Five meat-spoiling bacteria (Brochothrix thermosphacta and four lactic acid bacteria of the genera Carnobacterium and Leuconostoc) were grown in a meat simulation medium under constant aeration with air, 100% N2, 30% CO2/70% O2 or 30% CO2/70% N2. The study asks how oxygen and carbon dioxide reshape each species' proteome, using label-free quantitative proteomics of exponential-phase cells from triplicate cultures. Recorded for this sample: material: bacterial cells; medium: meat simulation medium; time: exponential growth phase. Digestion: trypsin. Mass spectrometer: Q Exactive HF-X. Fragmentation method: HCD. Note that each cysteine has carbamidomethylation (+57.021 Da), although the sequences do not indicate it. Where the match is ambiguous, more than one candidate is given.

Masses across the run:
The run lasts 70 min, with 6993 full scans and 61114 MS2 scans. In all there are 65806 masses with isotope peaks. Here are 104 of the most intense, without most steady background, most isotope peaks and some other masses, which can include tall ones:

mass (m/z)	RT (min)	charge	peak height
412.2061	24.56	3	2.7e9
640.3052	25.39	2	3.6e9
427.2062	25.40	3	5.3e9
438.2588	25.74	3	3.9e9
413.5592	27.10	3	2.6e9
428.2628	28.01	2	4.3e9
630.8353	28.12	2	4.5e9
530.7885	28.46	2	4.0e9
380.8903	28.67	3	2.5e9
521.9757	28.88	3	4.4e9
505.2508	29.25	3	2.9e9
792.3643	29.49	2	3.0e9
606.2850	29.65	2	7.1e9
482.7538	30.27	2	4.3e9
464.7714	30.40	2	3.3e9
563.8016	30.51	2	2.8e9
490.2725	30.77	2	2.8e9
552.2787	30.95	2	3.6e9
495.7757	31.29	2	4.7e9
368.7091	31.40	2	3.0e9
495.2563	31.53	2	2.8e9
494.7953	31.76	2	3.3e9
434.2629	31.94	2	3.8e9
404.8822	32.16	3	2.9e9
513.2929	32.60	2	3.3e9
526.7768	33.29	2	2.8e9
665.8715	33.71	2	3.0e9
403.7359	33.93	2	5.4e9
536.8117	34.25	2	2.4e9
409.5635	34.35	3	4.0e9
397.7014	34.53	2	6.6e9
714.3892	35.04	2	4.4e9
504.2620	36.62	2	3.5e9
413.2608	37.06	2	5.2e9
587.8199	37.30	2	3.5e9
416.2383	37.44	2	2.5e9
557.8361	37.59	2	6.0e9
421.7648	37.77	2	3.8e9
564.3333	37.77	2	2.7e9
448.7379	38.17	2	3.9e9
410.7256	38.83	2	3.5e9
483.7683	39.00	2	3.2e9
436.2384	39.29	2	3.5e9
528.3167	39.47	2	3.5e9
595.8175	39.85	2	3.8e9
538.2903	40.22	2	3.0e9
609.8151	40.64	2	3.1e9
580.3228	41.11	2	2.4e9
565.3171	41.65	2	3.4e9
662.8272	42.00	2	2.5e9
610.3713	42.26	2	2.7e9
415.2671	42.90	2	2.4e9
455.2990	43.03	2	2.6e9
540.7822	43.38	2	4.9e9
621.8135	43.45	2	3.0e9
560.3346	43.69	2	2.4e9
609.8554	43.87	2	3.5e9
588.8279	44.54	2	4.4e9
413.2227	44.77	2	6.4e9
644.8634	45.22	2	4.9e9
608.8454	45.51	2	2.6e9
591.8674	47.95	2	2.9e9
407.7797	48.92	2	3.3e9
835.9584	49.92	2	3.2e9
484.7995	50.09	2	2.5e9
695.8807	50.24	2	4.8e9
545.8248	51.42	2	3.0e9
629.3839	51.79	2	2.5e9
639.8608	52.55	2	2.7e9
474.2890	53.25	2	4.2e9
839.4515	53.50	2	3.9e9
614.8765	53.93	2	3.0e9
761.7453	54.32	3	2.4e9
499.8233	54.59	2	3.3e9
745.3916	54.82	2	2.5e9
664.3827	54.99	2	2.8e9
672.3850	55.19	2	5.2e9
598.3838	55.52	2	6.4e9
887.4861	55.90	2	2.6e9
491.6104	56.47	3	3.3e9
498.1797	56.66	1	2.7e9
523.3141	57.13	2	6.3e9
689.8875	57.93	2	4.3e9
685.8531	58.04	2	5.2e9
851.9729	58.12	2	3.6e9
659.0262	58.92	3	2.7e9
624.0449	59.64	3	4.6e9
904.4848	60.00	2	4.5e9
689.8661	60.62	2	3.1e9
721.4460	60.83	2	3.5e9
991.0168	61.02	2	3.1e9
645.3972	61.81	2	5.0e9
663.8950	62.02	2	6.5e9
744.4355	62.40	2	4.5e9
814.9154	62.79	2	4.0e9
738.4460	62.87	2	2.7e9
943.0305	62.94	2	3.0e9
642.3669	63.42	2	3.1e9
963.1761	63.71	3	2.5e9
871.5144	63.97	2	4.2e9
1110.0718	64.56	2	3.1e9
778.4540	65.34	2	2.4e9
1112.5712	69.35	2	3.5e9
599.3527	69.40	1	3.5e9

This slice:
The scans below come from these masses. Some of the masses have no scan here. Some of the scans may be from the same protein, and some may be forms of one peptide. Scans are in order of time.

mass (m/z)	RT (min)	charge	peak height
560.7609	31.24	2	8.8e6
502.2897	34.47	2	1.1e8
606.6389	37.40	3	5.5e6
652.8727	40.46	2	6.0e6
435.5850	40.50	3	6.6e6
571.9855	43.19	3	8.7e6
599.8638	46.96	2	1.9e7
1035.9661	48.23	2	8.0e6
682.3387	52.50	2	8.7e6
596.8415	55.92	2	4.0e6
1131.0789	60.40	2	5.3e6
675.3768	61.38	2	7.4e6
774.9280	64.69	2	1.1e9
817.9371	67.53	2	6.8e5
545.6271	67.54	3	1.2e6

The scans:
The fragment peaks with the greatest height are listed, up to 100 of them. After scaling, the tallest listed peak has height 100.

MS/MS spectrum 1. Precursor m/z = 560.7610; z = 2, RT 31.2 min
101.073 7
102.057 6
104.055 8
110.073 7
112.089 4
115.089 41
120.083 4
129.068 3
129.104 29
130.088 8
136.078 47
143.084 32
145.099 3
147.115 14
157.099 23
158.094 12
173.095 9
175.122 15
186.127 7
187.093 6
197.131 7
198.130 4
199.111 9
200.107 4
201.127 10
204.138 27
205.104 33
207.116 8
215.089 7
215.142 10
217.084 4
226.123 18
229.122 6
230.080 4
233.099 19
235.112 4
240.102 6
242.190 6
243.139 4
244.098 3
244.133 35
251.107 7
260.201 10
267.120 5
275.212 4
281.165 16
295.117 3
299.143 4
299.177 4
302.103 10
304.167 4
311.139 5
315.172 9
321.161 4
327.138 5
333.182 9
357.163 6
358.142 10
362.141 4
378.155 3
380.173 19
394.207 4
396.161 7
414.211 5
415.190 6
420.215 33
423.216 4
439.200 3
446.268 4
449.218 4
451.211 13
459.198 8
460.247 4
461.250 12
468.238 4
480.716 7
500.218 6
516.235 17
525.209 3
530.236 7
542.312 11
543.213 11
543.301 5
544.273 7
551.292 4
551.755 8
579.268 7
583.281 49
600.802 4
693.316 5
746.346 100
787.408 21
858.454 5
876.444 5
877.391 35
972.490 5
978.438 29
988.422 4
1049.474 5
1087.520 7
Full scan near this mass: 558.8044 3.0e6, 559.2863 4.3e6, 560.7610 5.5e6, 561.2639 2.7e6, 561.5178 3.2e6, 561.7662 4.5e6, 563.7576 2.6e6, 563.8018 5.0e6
What each peak is: 147.115 (y1+) | 204.138 (y2+) | 333.182 (y3+) | 420.215 (y4+) | 583.281 (y5+) | 746.346 (y6+) | 877.391 (y7+) | 439.200 (y7++) | 978.438 (y8+) | 1049.474 (y9+) | 143.084 (b2+) | 244.133 (b3+) | 129.104 (y1-H2O+) | 130.088 (y1-NH3+) | 186.127 (y2-H2O+) | 315.172 (y3-H2O+) | 480.716 (y8-H2O++) | 516.235 (y9-H2O++) | 226.123 (b3-H2O+) | 357.163 (b4-H2O+) | 115.089 (a2+) | 551.755 (precursor-H2O++) | 145.099 (int AT-CO) | 173.095 (int AT) | 205.104 (int TM-CO) | 215.089 (int TM-H2O) | 217.084 (int SE) | 233.099 (int TM) | 251.107 (int YS) | 267.120 (int MY-CO) | 295.117 (int MY) | 299.143 (int YY-CO) | 327.138 (int YY) | 543.213 (int YYSE) | 102.057 (immonium E) | 104.055 (immonium M) | 136.078 (immonium Y)
Match: AATMYYSEGK, 0.99
Protein: Sugar-binding protein (CKN69_08870, A0A2R7ZVK7)

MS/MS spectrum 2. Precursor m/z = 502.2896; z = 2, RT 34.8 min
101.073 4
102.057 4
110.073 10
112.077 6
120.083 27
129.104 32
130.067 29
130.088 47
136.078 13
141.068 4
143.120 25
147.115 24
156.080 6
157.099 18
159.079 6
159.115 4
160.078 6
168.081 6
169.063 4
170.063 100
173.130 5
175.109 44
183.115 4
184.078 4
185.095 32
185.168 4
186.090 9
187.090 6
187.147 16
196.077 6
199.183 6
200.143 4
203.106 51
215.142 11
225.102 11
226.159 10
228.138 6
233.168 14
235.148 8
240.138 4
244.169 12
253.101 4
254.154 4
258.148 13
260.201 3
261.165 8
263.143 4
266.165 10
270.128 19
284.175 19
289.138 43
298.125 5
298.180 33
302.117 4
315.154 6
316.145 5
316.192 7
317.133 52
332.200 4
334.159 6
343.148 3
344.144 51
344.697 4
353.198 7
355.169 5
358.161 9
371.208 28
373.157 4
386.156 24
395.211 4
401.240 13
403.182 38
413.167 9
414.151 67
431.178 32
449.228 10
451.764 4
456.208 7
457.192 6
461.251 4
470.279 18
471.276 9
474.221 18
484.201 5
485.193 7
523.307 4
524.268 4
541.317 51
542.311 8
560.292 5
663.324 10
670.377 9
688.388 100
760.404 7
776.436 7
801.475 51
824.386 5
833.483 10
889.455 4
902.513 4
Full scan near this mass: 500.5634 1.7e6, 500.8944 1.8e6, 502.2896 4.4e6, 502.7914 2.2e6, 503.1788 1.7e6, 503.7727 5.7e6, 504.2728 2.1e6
What each peak is: 147.115 (y1+) | 284.175 (y2+) | 371.208 (y3+) | 470.279 (y4+) | 541.317 (y5+) | 688.388 (y6+) | 344.697 (y6++) | 801.475 (y7+) | 401.240 (y7++) | 451.764 (y8++) | 203.106 (b2+) | 316.192 (b3+) | 129.104 (y1-H2O+) | 130.088 (y1-NH3+) | 266.165 (y2-H2O+) | 353.198 (y3-H2O+) | 523.307 (y5-H2O+) | 670.377 (y6-H2O+) | 185.095 (b2-H2O+) | 298.180 (b3-H2O+) | 175.109 (a2+) | 240.138 (int AVS-H2O) | 258.148 (int AVS) | 332.200 (int IFA) | 395.211 (int AVSH) | 110.073 (immonium H) | 120.083 (immonium F)
Match: TTIFAVSHK, 0.99
Protein: ATP-dependent protease subunit HslV (hslV, A0A2R8A0D2)

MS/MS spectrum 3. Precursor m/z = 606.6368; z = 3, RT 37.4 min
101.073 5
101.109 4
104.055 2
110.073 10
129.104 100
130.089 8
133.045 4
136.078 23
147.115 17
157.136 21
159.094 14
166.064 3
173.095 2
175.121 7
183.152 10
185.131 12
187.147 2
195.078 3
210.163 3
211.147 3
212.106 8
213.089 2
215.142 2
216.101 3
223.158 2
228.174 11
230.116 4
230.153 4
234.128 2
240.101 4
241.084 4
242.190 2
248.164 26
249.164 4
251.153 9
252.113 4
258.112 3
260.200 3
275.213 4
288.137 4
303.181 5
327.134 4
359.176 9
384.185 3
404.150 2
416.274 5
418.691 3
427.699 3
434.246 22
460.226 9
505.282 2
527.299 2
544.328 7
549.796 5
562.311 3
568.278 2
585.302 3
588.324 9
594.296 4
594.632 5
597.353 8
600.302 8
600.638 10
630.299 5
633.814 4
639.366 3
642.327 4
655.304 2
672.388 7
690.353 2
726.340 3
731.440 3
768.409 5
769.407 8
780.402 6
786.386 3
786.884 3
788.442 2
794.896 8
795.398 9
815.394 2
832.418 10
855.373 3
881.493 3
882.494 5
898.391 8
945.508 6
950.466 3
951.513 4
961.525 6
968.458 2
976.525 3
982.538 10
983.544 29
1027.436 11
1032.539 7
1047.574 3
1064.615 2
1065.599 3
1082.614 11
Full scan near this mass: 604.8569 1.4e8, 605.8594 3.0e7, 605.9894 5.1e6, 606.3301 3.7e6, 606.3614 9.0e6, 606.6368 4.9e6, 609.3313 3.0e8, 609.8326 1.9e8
What each peak is: 175.121 (y1+) | 303.181 (y2+) | 544.328 (y4+) | 672.388 (y5+) | 832.418 (y6+) | 945.508 (y7+) | 1032.539 (y8+) | 585.302 (y9++) | 642.327 (y10++) | 780.402 (y12++) | 258.112 (b2+) | 527.299 (y4-NH3+) | 815.394 (y6-NH3+) | 633.814 (y10-NH3++) | 690.353 (y11-NH3++) | 240.101 (b2-H2O+) | 241.084 (b2-NH3+) | 404.150 (b3-NH3+) | 630.299 (b5-H2O+) | 384.185 (b6-H2O++) | 855.373 (b7-NH3+) | 427.699 (b7-H2O++) | 968.458 (b8-NH3+) | 101.073 (a1+) | 230.116 (a2+) | 600.302 (precursor-H2O+++) | 110.073 (immonium H) | 133.045 (immonium C(cam)) | 136.078 (immonium Y) | 600.638 (precursor-H2O+++ iso1)
Match: QEYINHSLCQQLQR at M+1, 0.99
Protein: TetR/AcrR family transcriptional regulator (MX635_06715, A0AAW8R9R0)

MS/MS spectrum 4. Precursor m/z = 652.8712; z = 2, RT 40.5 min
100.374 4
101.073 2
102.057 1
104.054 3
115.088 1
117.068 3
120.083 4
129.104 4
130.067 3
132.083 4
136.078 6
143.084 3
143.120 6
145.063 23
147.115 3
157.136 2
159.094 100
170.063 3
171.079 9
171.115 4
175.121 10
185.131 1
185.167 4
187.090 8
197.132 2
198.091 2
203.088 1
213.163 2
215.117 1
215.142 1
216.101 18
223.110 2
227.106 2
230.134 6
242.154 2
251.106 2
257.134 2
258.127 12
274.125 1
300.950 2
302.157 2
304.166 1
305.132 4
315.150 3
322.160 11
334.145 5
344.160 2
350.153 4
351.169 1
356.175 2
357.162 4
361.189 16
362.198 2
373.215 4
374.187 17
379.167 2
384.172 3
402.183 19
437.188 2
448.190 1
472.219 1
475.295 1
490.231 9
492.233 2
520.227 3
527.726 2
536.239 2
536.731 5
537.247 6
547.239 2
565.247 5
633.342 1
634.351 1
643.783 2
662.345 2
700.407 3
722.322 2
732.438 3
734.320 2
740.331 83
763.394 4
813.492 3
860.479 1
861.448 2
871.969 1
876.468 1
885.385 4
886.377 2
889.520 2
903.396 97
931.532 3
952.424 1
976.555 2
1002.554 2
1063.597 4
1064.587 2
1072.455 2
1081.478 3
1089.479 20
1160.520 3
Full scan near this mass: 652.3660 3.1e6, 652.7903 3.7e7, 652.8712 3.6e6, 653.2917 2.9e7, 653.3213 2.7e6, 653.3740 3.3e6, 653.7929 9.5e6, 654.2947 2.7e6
What each peak is: 147.115 (y1+) | 700.407 (y6+) | 813.492 (y7+) | 976.555 (y8+) | 1063.597 (y9+) | 143.084 (b2+) | 242.154 (b3+) | 129.104 (y1-H2O+) | 115.088 (a2+) | 136.078 (immonium Y)
Match: AAVSYLTTHLTK, 0.90
Protein: Sugar-binding protein (CKN69_08870, A0A2R7ZVK7)
Probably co-isolated: SGAWYSYEGER/2 at m/z 652.79, with 145.063 (b2+) | 175.121 (y1+) | 216.101 (b3+) | 304.166 (y2+) | 361.189 (y3+) | 402.183 (b4+) | 490.231 (y4+) | 565.247 (b5+) | 740.331 (y6+) | 903.396 (y7+) | 1089.479 (y8+) | 1160.520 (y9+)

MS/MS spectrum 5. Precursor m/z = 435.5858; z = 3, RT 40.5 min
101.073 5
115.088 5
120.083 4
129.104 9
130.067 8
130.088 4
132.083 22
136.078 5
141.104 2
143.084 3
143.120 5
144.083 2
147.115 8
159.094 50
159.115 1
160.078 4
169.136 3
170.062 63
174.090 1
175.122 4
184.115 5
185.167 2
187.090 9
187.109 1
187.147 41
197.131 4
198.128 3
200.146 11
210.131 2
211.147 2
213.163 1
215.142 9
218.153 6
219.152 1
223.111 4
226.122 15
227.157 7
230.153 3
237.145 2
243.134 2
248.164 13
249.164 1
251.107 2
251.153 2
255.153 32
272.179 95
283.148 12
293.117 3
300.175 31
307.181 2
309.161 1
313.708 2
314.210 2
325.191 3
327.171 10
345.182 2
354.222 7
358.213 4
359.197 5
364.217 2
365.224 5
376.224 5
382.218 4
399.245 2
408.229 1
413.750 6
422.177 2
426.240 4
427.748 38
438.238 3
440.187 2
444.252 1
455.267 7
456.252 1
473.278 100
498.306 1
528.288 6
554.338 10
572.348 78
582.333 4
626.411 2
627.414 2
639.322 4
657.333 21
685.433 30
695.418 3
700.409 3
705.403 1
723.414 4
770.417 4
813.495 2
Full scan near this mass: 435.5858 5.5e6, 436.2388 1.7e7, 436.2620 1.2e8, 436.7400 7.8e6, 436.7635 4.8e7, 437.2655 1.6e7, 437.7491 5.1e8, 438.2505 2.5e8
The same neutral mass as scan 4, at another charge and at about the same time. Shared peaks include scan 4's b2+, y1+, y6+ and y7+.
What each peak is: 147.115 (y1+) | 248.164 (y2+) | 498.306 (y4+) | 700.409 (y6+) | 813.495 (y7+) | 143.084 (b2+) | 129.104 (y1-H2O+) | 130.088 (y1-NH3+) | 230.153 (y2-H2O+) | 582.333 (y5-NH3+) | 115.088 (a2+) | 136.078 (immonium Y)
Match: AAVSYLTTHLTK, 0.90
Protein: Sugar-binding protein (CKN69_08870, A0A2R7ZVK7)
Probably co-isolated: TLEYFAK/2 at m/z 436.24, with 215.142 (b2+) | 218.153 (y2+) | 365.224 (y3+) | 528.288 (y4+) | 657.333 (y5+) | 770.417 (y6+)

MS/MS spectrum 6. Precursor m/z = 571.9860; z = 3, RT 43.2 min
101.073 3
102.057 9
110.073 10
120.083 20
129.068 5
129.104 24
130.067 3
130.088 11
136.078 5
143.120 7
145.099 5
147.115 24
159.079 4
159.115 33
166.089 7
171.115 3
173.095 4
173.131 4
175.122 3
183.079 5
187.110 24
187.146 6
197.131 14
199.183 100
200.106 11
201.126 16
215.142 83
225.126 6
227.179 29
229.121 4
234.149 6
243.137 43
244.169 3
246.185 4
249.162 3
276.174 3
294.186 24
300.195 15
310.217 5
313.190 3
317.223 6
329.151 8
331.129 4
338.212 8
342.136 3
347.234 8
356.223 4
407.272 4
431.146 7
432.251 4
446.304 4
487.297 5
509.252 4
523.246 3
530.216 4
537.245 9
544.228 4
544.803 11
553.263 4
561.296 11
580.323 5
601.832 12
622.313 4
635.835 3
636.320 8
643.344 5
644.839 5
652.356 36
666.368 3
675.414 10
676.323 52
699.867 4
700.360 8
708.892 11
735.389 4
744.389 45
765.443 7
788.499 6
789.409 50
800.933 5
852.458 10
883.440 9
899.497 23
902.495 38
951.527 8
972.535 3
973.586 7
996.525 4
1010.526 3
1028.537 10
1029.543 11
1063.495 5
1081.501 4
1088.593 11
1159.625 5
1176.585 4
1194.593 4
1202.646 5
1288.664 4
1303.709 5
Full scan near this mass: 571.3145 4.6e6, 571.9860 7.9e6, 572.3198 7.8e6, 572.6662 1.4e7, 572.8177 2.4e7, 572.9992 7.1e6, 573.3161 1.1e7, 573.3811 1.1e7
What each peak is: 147.115 (y1+) | 294.186 (y2+) | 407.272 (y3+) | 852.458 (y7+) | 951.527 (y8+) | 1088.593 (y9+) | 544.803 (y9++) | 1159.625 (y10+) | 580.323 (y10++) | 1288.664 (y11+) | 644.839 (y11++) | 744.389 (y13++) | 800.933 (y14++) | 227.179 (b2+) | 129.104 (y1-H2O+) | 130.088 (y1-NH3+) | 276.174 (y2-H2O+) | 635.835 (y11-H2O++) | 636.320 (y11-NH3++) | 699.867 (y12-H2O++) | 700.360 (y12-NH3++) | 735.389 (y13-H2O++) | 199.183 (a2+) | 313.190 (int IAQ) | 329.151 (int AQE) | 101.073 (immonium Q) | 102.057 (immonium E) | 110.073 (immonium H) | 120.083 (immonium F)
Match: LIAQEAHVNETTIFK, 0.99
Protein: TetR/AcrR family transcriptional regulator (MX635_06715, A0AAW8R9R0)
Probably co-isolated: EIIIDEDAVK/2 at m/z 572.82, with 243.137 (b2+) | 246.185 (y2+) | 317.223 (y3+) | 356.223 (b3+) | 432.251 (y4+) | 561.296 (y5+) | 676.323 (y6+) | 789.409 (y7+) | 902.495 (y8+)

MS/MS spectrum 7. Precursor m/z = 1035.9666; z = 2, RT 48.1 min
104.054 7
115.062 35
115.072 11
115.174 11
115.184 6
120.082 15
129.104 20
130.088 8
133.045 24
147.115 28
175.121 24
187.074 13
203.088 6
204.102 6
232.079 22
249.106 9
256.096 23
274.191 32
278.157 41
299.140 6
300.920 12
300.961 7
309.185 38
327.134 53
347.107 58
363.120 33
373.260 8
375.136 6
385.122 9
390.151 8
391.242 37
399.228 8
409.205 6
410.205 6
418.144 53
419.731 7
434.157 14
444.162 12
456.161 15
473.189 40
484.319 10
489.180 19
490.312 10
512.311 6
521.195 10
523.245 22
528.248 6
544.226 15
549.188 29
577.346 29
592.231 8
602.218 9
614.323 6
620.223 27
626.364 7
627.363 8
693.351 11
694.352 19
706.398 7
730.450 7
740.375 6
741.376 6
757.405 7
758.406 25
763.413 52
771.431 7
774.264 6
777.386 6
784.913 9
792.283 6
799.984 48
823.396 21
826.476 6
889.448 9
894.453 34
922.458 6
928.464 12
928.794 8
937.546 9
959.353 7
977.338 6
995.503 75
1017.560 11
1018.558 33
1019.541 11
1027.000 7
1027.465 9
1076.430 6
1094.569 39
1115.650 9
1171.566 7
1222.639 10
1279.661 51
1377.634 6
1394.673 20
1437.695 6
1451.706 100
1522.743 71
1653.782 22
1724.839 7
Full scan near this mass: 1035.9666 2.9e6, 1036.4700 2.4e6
What each peak is: 147.115 (y1+) | 278.157 (y2+) | 391.242 (y3+) | 490.312 (y4+) | 577.346 (y5+) | 763.413 (y7+) | 894.453 (y8+) | 995.503 (y9+) | 1094.569 (y10+) | 1222.639 (y11+) | 1279.661 (y12+) | 1394.673 (y13+) | 1451.706 (y14+) | 1522.743 (y15+) | 1653.782 (y16+) | 1724.839 (y17+) | 187.074 (b2+) | 347.107 (b3+) | 418.144 (b4+) | 549.188 (b5+) | 620.223 (b6+) | 792.283 (b8+) | 1076.430 (b11+) | 129.104 (y1-H2O+) | 130.088 (y1-NH3+) | 602.218 (b6-H2O+) | 774.264 (b8-H2O+) | 959.353 (b10-H2O+) | 390.151 (a4+) | 521.195 (a5+) | 592.231 (a6+) | 203.088 (int AM) | 232.079 (int CA) | 363.120 (int CAM) | 375.136 (int MAGD) | 434.157 (int CAMA) | 104.054 (immonium M) | 133.045 (immonium C(cam))
Match: GECAMAGDGQVTMGESVIMK, 0.99
Protein: ATP-dependent protease subunit HslV (hslV, A0A2R8A0D2)

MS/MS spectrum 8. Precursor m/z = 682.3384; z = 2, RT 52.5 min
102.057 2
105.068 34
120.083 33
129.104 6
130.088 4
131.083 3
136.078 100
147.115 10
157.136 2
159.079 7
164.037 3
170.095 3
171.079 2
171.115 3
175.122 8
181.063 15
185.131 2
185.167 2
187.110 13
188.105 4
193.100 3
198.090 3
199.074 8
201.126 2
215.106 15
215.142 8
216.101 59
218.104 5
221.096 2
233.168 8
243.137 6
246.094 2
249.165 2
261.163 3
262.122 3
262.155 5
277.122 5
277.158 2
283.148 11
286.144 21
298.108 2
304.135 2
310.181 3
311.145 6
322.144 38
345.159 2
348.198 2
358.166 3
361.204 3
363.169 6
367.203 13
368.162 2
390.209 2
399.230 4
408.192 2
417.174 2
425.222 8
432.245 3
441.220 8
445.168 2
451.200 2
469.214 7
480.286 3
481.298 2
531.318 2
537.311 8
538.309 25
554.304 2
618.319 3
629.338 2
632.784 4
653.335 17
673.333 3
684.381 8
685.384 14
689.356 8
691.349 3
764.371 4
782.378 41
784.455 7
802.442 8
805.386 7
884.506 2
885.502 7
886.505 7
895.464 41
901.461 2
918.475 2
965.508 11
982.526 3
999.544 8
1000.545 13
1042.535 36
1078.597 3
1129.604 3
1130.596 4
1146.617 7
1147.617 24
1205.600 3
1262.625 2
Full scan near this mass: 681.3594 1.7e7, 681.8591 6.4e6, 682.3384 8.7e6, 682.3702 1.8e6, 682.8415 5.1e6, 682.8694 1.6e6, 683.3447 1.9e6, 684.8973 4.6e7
What each peak is: 175.122 (y1+) | 262.155 (y2+) | 425.222 (y3+) | 538.309 (y4+) | 653.335 (y5+) | 782.378 (y6+) | 895.464 (y7+) | 1042.535 (y8+) | 1205.600 (y9+) | 1262.625 (y10+) | 159.079 (b2+) | 322.144 (b3+) | 469.214 (b4+) | 408.192 (y3-NH3+) | 764.371 (y6-H2O+) | 304.135 (b3-H2O+) | 451.200 (b4-H2O+) | 131.083 (a2+) | 441.220 (a4+) | 673.333 (precursor-H2O++) | 193.100 (int GY-CO) | 215.142 (int IE-CO) | 221.096 (int GY) | 233.168 (int FI-CO) | 243.137 (int IE) | 249.165 (int IY-CO) | 261.163 (int FI) | 277.158 (int IY) | 283.148 (int YF-CO) | 311.145 (int YF) | 358.166 (int IED) | 390.209 (int FIE) | 102.057 (immonium E) | 120.083 (immonium F) | 136.078 (immonium Y)
Match: TGYFIEDIYSR, 0.99
Protein: TetR/AcrR family transcriptional regulator (MX635_06715, A0AAW8R9R0)
Probably co-isolated: SQFNTVFGIGYK/2 at m/z 680.86, with 147.115 (y1+) | 216.101 (b2+) | 310.181 (y2+) | 363.169 (b3+) | 367.203 (y3+) | 480.286 (y4+) | 537.311 (y5+) | 684.381 (y6+) | 884.506 (y8+)

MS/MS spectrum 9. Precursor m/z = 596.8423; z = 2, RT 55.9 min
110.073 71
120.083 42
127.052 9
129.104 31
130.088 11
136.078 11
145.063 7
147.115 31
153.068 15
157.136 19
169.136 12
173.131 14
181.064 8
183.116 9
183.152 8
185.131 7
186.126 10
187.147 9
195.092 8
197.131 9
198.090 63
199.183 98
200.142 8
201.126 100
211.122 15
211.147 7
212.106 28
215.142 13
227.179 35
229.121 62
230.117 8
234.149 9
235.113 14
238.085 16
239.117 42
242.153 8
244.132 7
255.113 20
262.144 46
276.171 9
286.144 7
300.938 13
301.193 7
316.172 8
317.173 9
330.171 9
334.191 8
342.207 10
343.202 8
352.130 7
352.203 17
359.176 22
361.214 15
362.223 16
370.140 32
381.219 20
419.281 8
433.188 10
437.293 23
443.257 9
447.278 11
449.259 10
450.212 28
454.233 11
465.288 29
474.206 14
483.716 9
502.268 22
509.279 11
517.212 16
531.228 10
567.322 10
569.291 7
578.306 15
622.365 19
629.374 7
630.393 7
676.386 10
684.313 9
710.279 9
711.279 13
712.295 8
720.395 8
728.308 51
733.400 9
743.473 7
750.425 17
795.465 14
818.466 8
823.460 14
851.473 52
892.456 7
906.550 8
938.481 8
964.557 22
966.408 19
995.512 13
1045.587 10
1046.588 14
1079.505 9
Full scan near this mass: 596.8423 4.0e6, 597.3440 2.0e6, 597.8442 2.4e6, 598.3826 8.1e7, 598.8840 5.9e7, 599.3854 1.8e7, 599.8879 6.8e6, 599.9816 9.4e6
What each peak is: 147.115 (y1+) | 234.149 (y2+) | 381.219 (y3+) | 509.279 (y4+) | 622.365 (y5+) | 750.425 (y6+) | 851.473 (y7+) | 964.557 (y8+) | 229.121 (b2+) | 342.207 (b3+) | 443.257 (b4+) | 129.104 (y1-H2O+) | 130.088 (y1-NH3+) | 733.400 (y6-NH3+) | 201.126 (a2+) | 343.202 (int LTQ) | 120.083 (immonium F)
Match: DLLTQLQFSK, 0.99
Protein: Mga helix-turn-helix domain-containing protein (CKN69_03990, A0A7Z8D029)

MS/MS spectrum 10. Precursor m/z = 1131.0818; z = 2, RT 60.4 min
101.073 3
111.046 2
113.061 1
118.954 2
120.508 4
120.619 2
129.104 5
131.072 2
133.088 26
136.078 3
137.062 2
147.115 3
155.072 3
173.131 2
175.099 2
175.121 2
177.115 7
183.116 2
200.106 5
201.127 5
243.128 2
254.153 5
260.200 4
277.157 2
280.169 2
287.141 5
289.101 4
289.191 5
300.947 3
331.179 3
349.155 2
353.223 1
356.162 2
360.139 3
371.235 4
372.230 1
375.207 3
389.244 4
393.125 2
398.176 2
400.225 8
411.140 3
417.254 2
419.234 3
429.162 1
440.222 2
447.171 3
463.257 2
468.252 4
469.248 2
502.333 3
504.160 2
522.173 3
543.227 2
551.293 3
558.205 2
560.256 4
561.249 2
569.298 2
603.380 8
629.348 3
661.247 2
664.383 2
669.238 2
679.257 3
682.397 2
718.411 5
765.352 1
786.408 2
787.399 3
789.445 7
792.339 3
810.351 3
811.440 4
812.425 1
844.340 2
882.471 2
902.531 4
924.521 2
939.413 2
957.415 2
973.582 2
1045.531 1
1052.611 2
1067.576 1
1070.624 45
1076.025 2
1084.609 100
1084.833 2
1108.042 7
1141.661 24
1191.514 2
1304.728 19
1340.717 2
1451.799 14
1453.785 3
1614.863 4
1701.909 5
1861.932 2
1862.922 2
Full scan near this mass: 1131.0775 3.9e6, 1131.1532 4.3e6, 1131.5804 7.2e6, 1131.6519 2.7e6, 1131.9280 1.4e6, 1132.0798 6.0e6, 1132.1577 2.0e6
What each peak is: 147.115 (y1+) | 260.200 (y2+) | 389.244 (y3+) | 502.333 (y4+) | 603.380 (y5+) | 718.411 (y6+) | 789.445 (y7+) | 902.531 (y8+) | 1070.624 (y10+) | 1141.661 (y11+) | 1304.728 (y12+) | 1451.799 (y13+) | 1614.863 (y14+) | 1701.909 (y15+) | 1861.932 (y16+) | 201.127 (b2+) | 400.225 (b4+) | 560.256 (b5+) | 810.351 (b7+) | 129.104 (y1-H2O+) | 371.235 (y3-H2O+) | 1052.611 (y10-H2O+) | 183.116 (b2-H2O+) | 254.153 (b3-H2O+) | 543.227 (b5-NH3+) | 792.339 (b7-H2O+) | 939.413 (b8-H2O+) | 173.131 (a2+) | 372.230 (a4+) | 287.141 (int SAQ) | 353.223 (int APAL) | 360.139 (int AQC) | 398.176 (int SYF) | 411.140 (int CSY) | 447.171 (int SAQC) | 468.252 (int PALAD) | 569.298 (int PALADT) | 101.073 (immonium Q) | 136.078 (immonium Y) | 1862.922 (y16+ iso1)
Match: LSAQCSYFYAPALADTIELK, 0.99
Protein: Sugar-binding protein (CKN69_08870, A0A2R7ZVK7)

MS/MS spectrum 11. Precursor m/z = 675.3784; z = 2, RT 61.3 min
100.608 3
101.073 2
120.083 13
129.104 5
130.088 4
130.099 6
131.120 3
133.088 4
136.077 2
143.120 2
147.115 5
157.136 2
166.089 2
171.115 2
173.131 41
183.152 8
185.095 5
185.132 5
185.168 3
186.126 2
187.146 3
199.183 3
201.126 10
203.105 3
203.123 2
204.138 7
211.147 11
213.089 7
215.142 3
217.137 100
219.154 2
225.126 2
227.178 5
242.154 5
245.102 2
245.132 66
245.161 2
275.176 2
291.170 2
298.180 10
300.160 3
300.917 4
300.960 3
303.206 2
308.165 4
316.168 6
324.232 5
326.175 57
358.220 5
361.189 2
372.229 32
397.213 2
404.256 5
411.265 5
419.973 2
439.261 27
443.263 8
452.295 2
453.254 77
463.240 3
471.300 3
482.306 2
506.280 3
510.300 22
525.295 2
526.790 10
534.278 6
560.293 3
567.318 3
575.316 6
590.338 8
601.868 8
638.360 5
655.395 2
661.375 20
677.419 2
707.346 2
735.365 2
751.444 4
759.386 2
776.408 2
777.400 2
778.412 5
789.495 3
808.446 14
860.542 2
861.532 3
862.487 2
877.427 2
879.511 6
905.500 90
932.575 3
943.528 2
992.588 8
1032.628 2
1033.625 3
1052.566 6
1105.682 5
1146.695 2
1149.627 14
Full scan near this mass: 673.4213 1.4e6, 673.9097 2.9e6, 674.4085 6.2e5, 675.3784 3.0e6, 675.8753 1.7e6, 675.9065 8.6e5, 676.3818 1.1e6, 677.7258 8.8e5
What each peak is: 147.115 (y1+) | 275.176 (y3+) | 372.229 (y4+) | 443.263 (y5+) | 590.338 (y6+) | 661.375 (y7+) | 808.446 (y8+) | 905.500 (y9+) | 453.254 (y9++) | 1052.566 (y10+) | 526.790 (y10++) | 1149.627 (y11+) | 575.316 (y11++) | 201.126 (b2+) | 298.180 (b3+) | 129.104 (y1-H2O+) | 130.088 (y1-NH3+) | 173.131 (a2+) | 183.152 (int IP-CO) | 211.147 (int IP) | 217.137 (int PF-CO) | 245.132 (int PF) | 316.168 (int PFA) | 358.220 (int IPF) | 463.240 (int FPFA) | 534.278 (int PFAFA) | 560.293 (int PFPFA) | 120.083 (immonium F)
Match: SIPFPFAFAPGAK, 0.98
Protein: Heptaprenyl diphosphate synthase (CKN69_03460, A0A2R7ZU33)

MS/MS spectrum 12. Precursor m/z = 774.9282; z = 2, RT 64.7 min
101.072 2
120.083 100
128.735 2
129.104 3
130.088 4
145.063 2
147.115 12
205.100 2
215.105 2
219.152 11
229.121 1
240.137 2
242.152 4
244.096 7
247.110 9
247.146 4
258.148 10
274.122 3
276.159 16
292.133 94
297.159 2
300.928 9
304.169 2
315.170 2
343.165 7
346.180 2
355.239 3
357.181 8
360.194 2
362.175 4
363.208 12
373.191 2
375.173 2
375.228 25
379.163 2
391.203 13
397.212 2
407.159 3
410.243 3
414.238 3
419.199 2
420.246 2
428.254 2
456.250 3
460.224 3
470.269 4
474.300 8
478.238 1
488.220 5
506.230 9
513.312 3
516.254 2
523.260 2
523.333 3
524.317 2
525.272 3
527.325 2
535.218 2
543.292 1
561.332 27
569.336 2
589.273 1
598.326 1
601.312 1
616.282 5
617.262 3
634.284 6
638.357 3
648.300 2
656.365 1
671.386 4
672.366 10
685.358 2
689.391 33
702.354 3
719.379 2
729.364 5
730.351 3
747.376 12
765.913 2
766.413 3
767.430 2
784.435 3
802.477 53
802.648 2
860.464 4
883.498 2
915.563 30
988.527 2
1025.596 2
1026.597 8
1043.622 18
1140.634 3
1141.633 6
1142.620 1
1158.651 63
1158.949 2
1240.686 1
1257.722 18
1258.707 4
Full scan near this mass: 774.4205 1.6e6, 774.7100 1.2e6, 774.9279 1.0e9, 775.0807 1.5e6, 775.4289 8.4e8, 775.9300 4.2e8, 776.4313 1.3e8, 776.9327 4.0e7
What each peak is: 147.115 (y1+) | 258.148 (b2+) | 315.170 (b3+) | 428.254 (b4+) | 527.325 (b5+) | 1140.634 (b12+) | 129.104 (y1-H2O+) | 130.088 (y1-NH3+) | 391.203 (y3-H2O+) | 240.137 (b2-H2O+) | 297.159 (b3-H2O+) | 410.243 (b4-H2O+) | 765.913 (precursor-H2O++) | 766.413 (precursor-NH3++) | 120.083 (immonium F)
Match: KQ[Deamidated]GIVGDAVASLFDK, 0.35
Protein: Sugar-binding protein (CKN69_08870, A0A2R7ZVK7), if the peptide is right

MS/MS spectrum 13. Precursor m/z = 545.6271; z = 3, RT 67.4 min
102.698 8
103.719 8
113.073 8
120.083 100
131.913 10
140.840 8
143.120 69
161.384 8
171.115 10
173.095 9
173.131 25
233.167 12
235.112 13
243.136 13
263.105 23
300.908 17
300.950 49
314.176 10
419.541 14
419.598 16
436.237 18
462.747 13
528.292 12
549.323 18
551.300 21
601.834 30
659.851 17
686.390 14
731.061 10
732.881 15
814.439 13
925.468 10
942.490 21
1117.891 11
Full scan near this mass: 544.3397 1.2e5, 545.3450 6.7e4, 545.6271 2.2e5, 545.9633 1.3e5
What each peak is: 436.237 (y3+) | 549.323 (y4+) | 686.390 (y5+) | 814.439 (y6+) | 942.490 (y7+) | 528.292 (y8++) | 601.834 (y9++) | 732.881 (y11++) | 171.115 (b2+) | 925.468 (y7-NH3+) | 143.120 (a2+) | 235.112 (int FD-CO) | 263.105 (int FD) | 120.083 (immonium F)
Match: GLFDFIQQHLFNR, 0.99
Protein: Mga helix-turn-helix domain-containing protein (CKN69_03990, A0A7Z8D029)

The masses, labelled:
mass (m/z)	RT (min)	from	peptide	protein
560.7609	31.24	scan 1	AATMYYSEGK	Sugar-binding protein (A0A2R7ZVK7)
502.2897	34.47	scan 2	TTIFAVSHK	hslV
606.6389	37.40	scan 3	QEYINHSLCQQLQR at M+1	TetR/AcrR family transcriptional regulator (A0AAW8R9R0)
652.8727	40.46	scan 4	AAVSYLTTHLTK	Sugar-binding protein (A0A2R7ZVK7)
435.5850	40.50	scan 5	AAVSYLTTHLTK	Sugar-binding protein (A0A2R7ZVK7)
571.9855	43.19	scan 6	LIAQEAHVNETTIFK	TetR/AcrR family transcriptional regulator (A0AAW8R9R0)
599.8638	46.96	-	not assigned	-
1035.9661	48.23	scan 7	GECAMAGDGQVTMGESVIMK	hslV
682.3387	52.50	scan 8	TGYFIEDIYSR	TetR/AcrR family transcriptional regulator (A0AAW8R9R0)
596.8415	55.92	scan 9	DLLTQLQFSK	Mga helix-turn-helix domain-containing protein (A0A7Z8D029)
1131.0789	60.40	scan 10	LSAQCSYFYAPALADTIELK	Sugar-binding protein (A0A2R7ZVK7)
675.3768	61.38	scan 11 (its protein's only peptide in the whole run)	SIPFPFAFAPGAK	Heptaprenyl diphosphate synthase (A0A2R7ZU33) (rests on one peptide)
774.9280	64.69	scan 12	KQ[Deamidated]GIVGDAVASLFDK (only a guess)	Sugar-binding protein (A0A2R7ZVK7), if the peptide is right
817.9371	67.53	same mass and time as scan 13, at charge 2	GLFDFIQQHLFNR	Mga helix-turn-helix domain-containing protein (A0A7Z8D029)
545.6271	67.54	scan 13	GLFDFIQQHLFNR	Mga helix-turn-helix domain-containing protein (A0A7Z8D029)

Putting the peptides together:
- Scans 1, 4, 5 and 10: 3 peptides of Sugar-binding protein (CKN69_08870, A0A2R7ZVK7). These scans cover residues 13-22, 99-110 and 166-185 of its 313 residues. Scan 12 may belong here too.
- Scans 2 and 7: 2 peptides of ATP-dependent protease subunit HslV (hslV, A0A2R8A0D2). These scans cover residues 8-36 of its 180 residues.
- Scans 3, 6 and 8: 3 peptides of TetR/AcrR family transcriptional regulator (MX635_06715, A0AAW8R9R0). These scans cover residues 36-50, 92-102 and 127-140 of its 197 residues.
- Scans 9 and 13: 2 peptides of Mga helix-turn-helix domain-containing protein (CKN69_03990, A0A7Z8D029). These scans cover residues 30-39 and 488-500 of its 504 residues.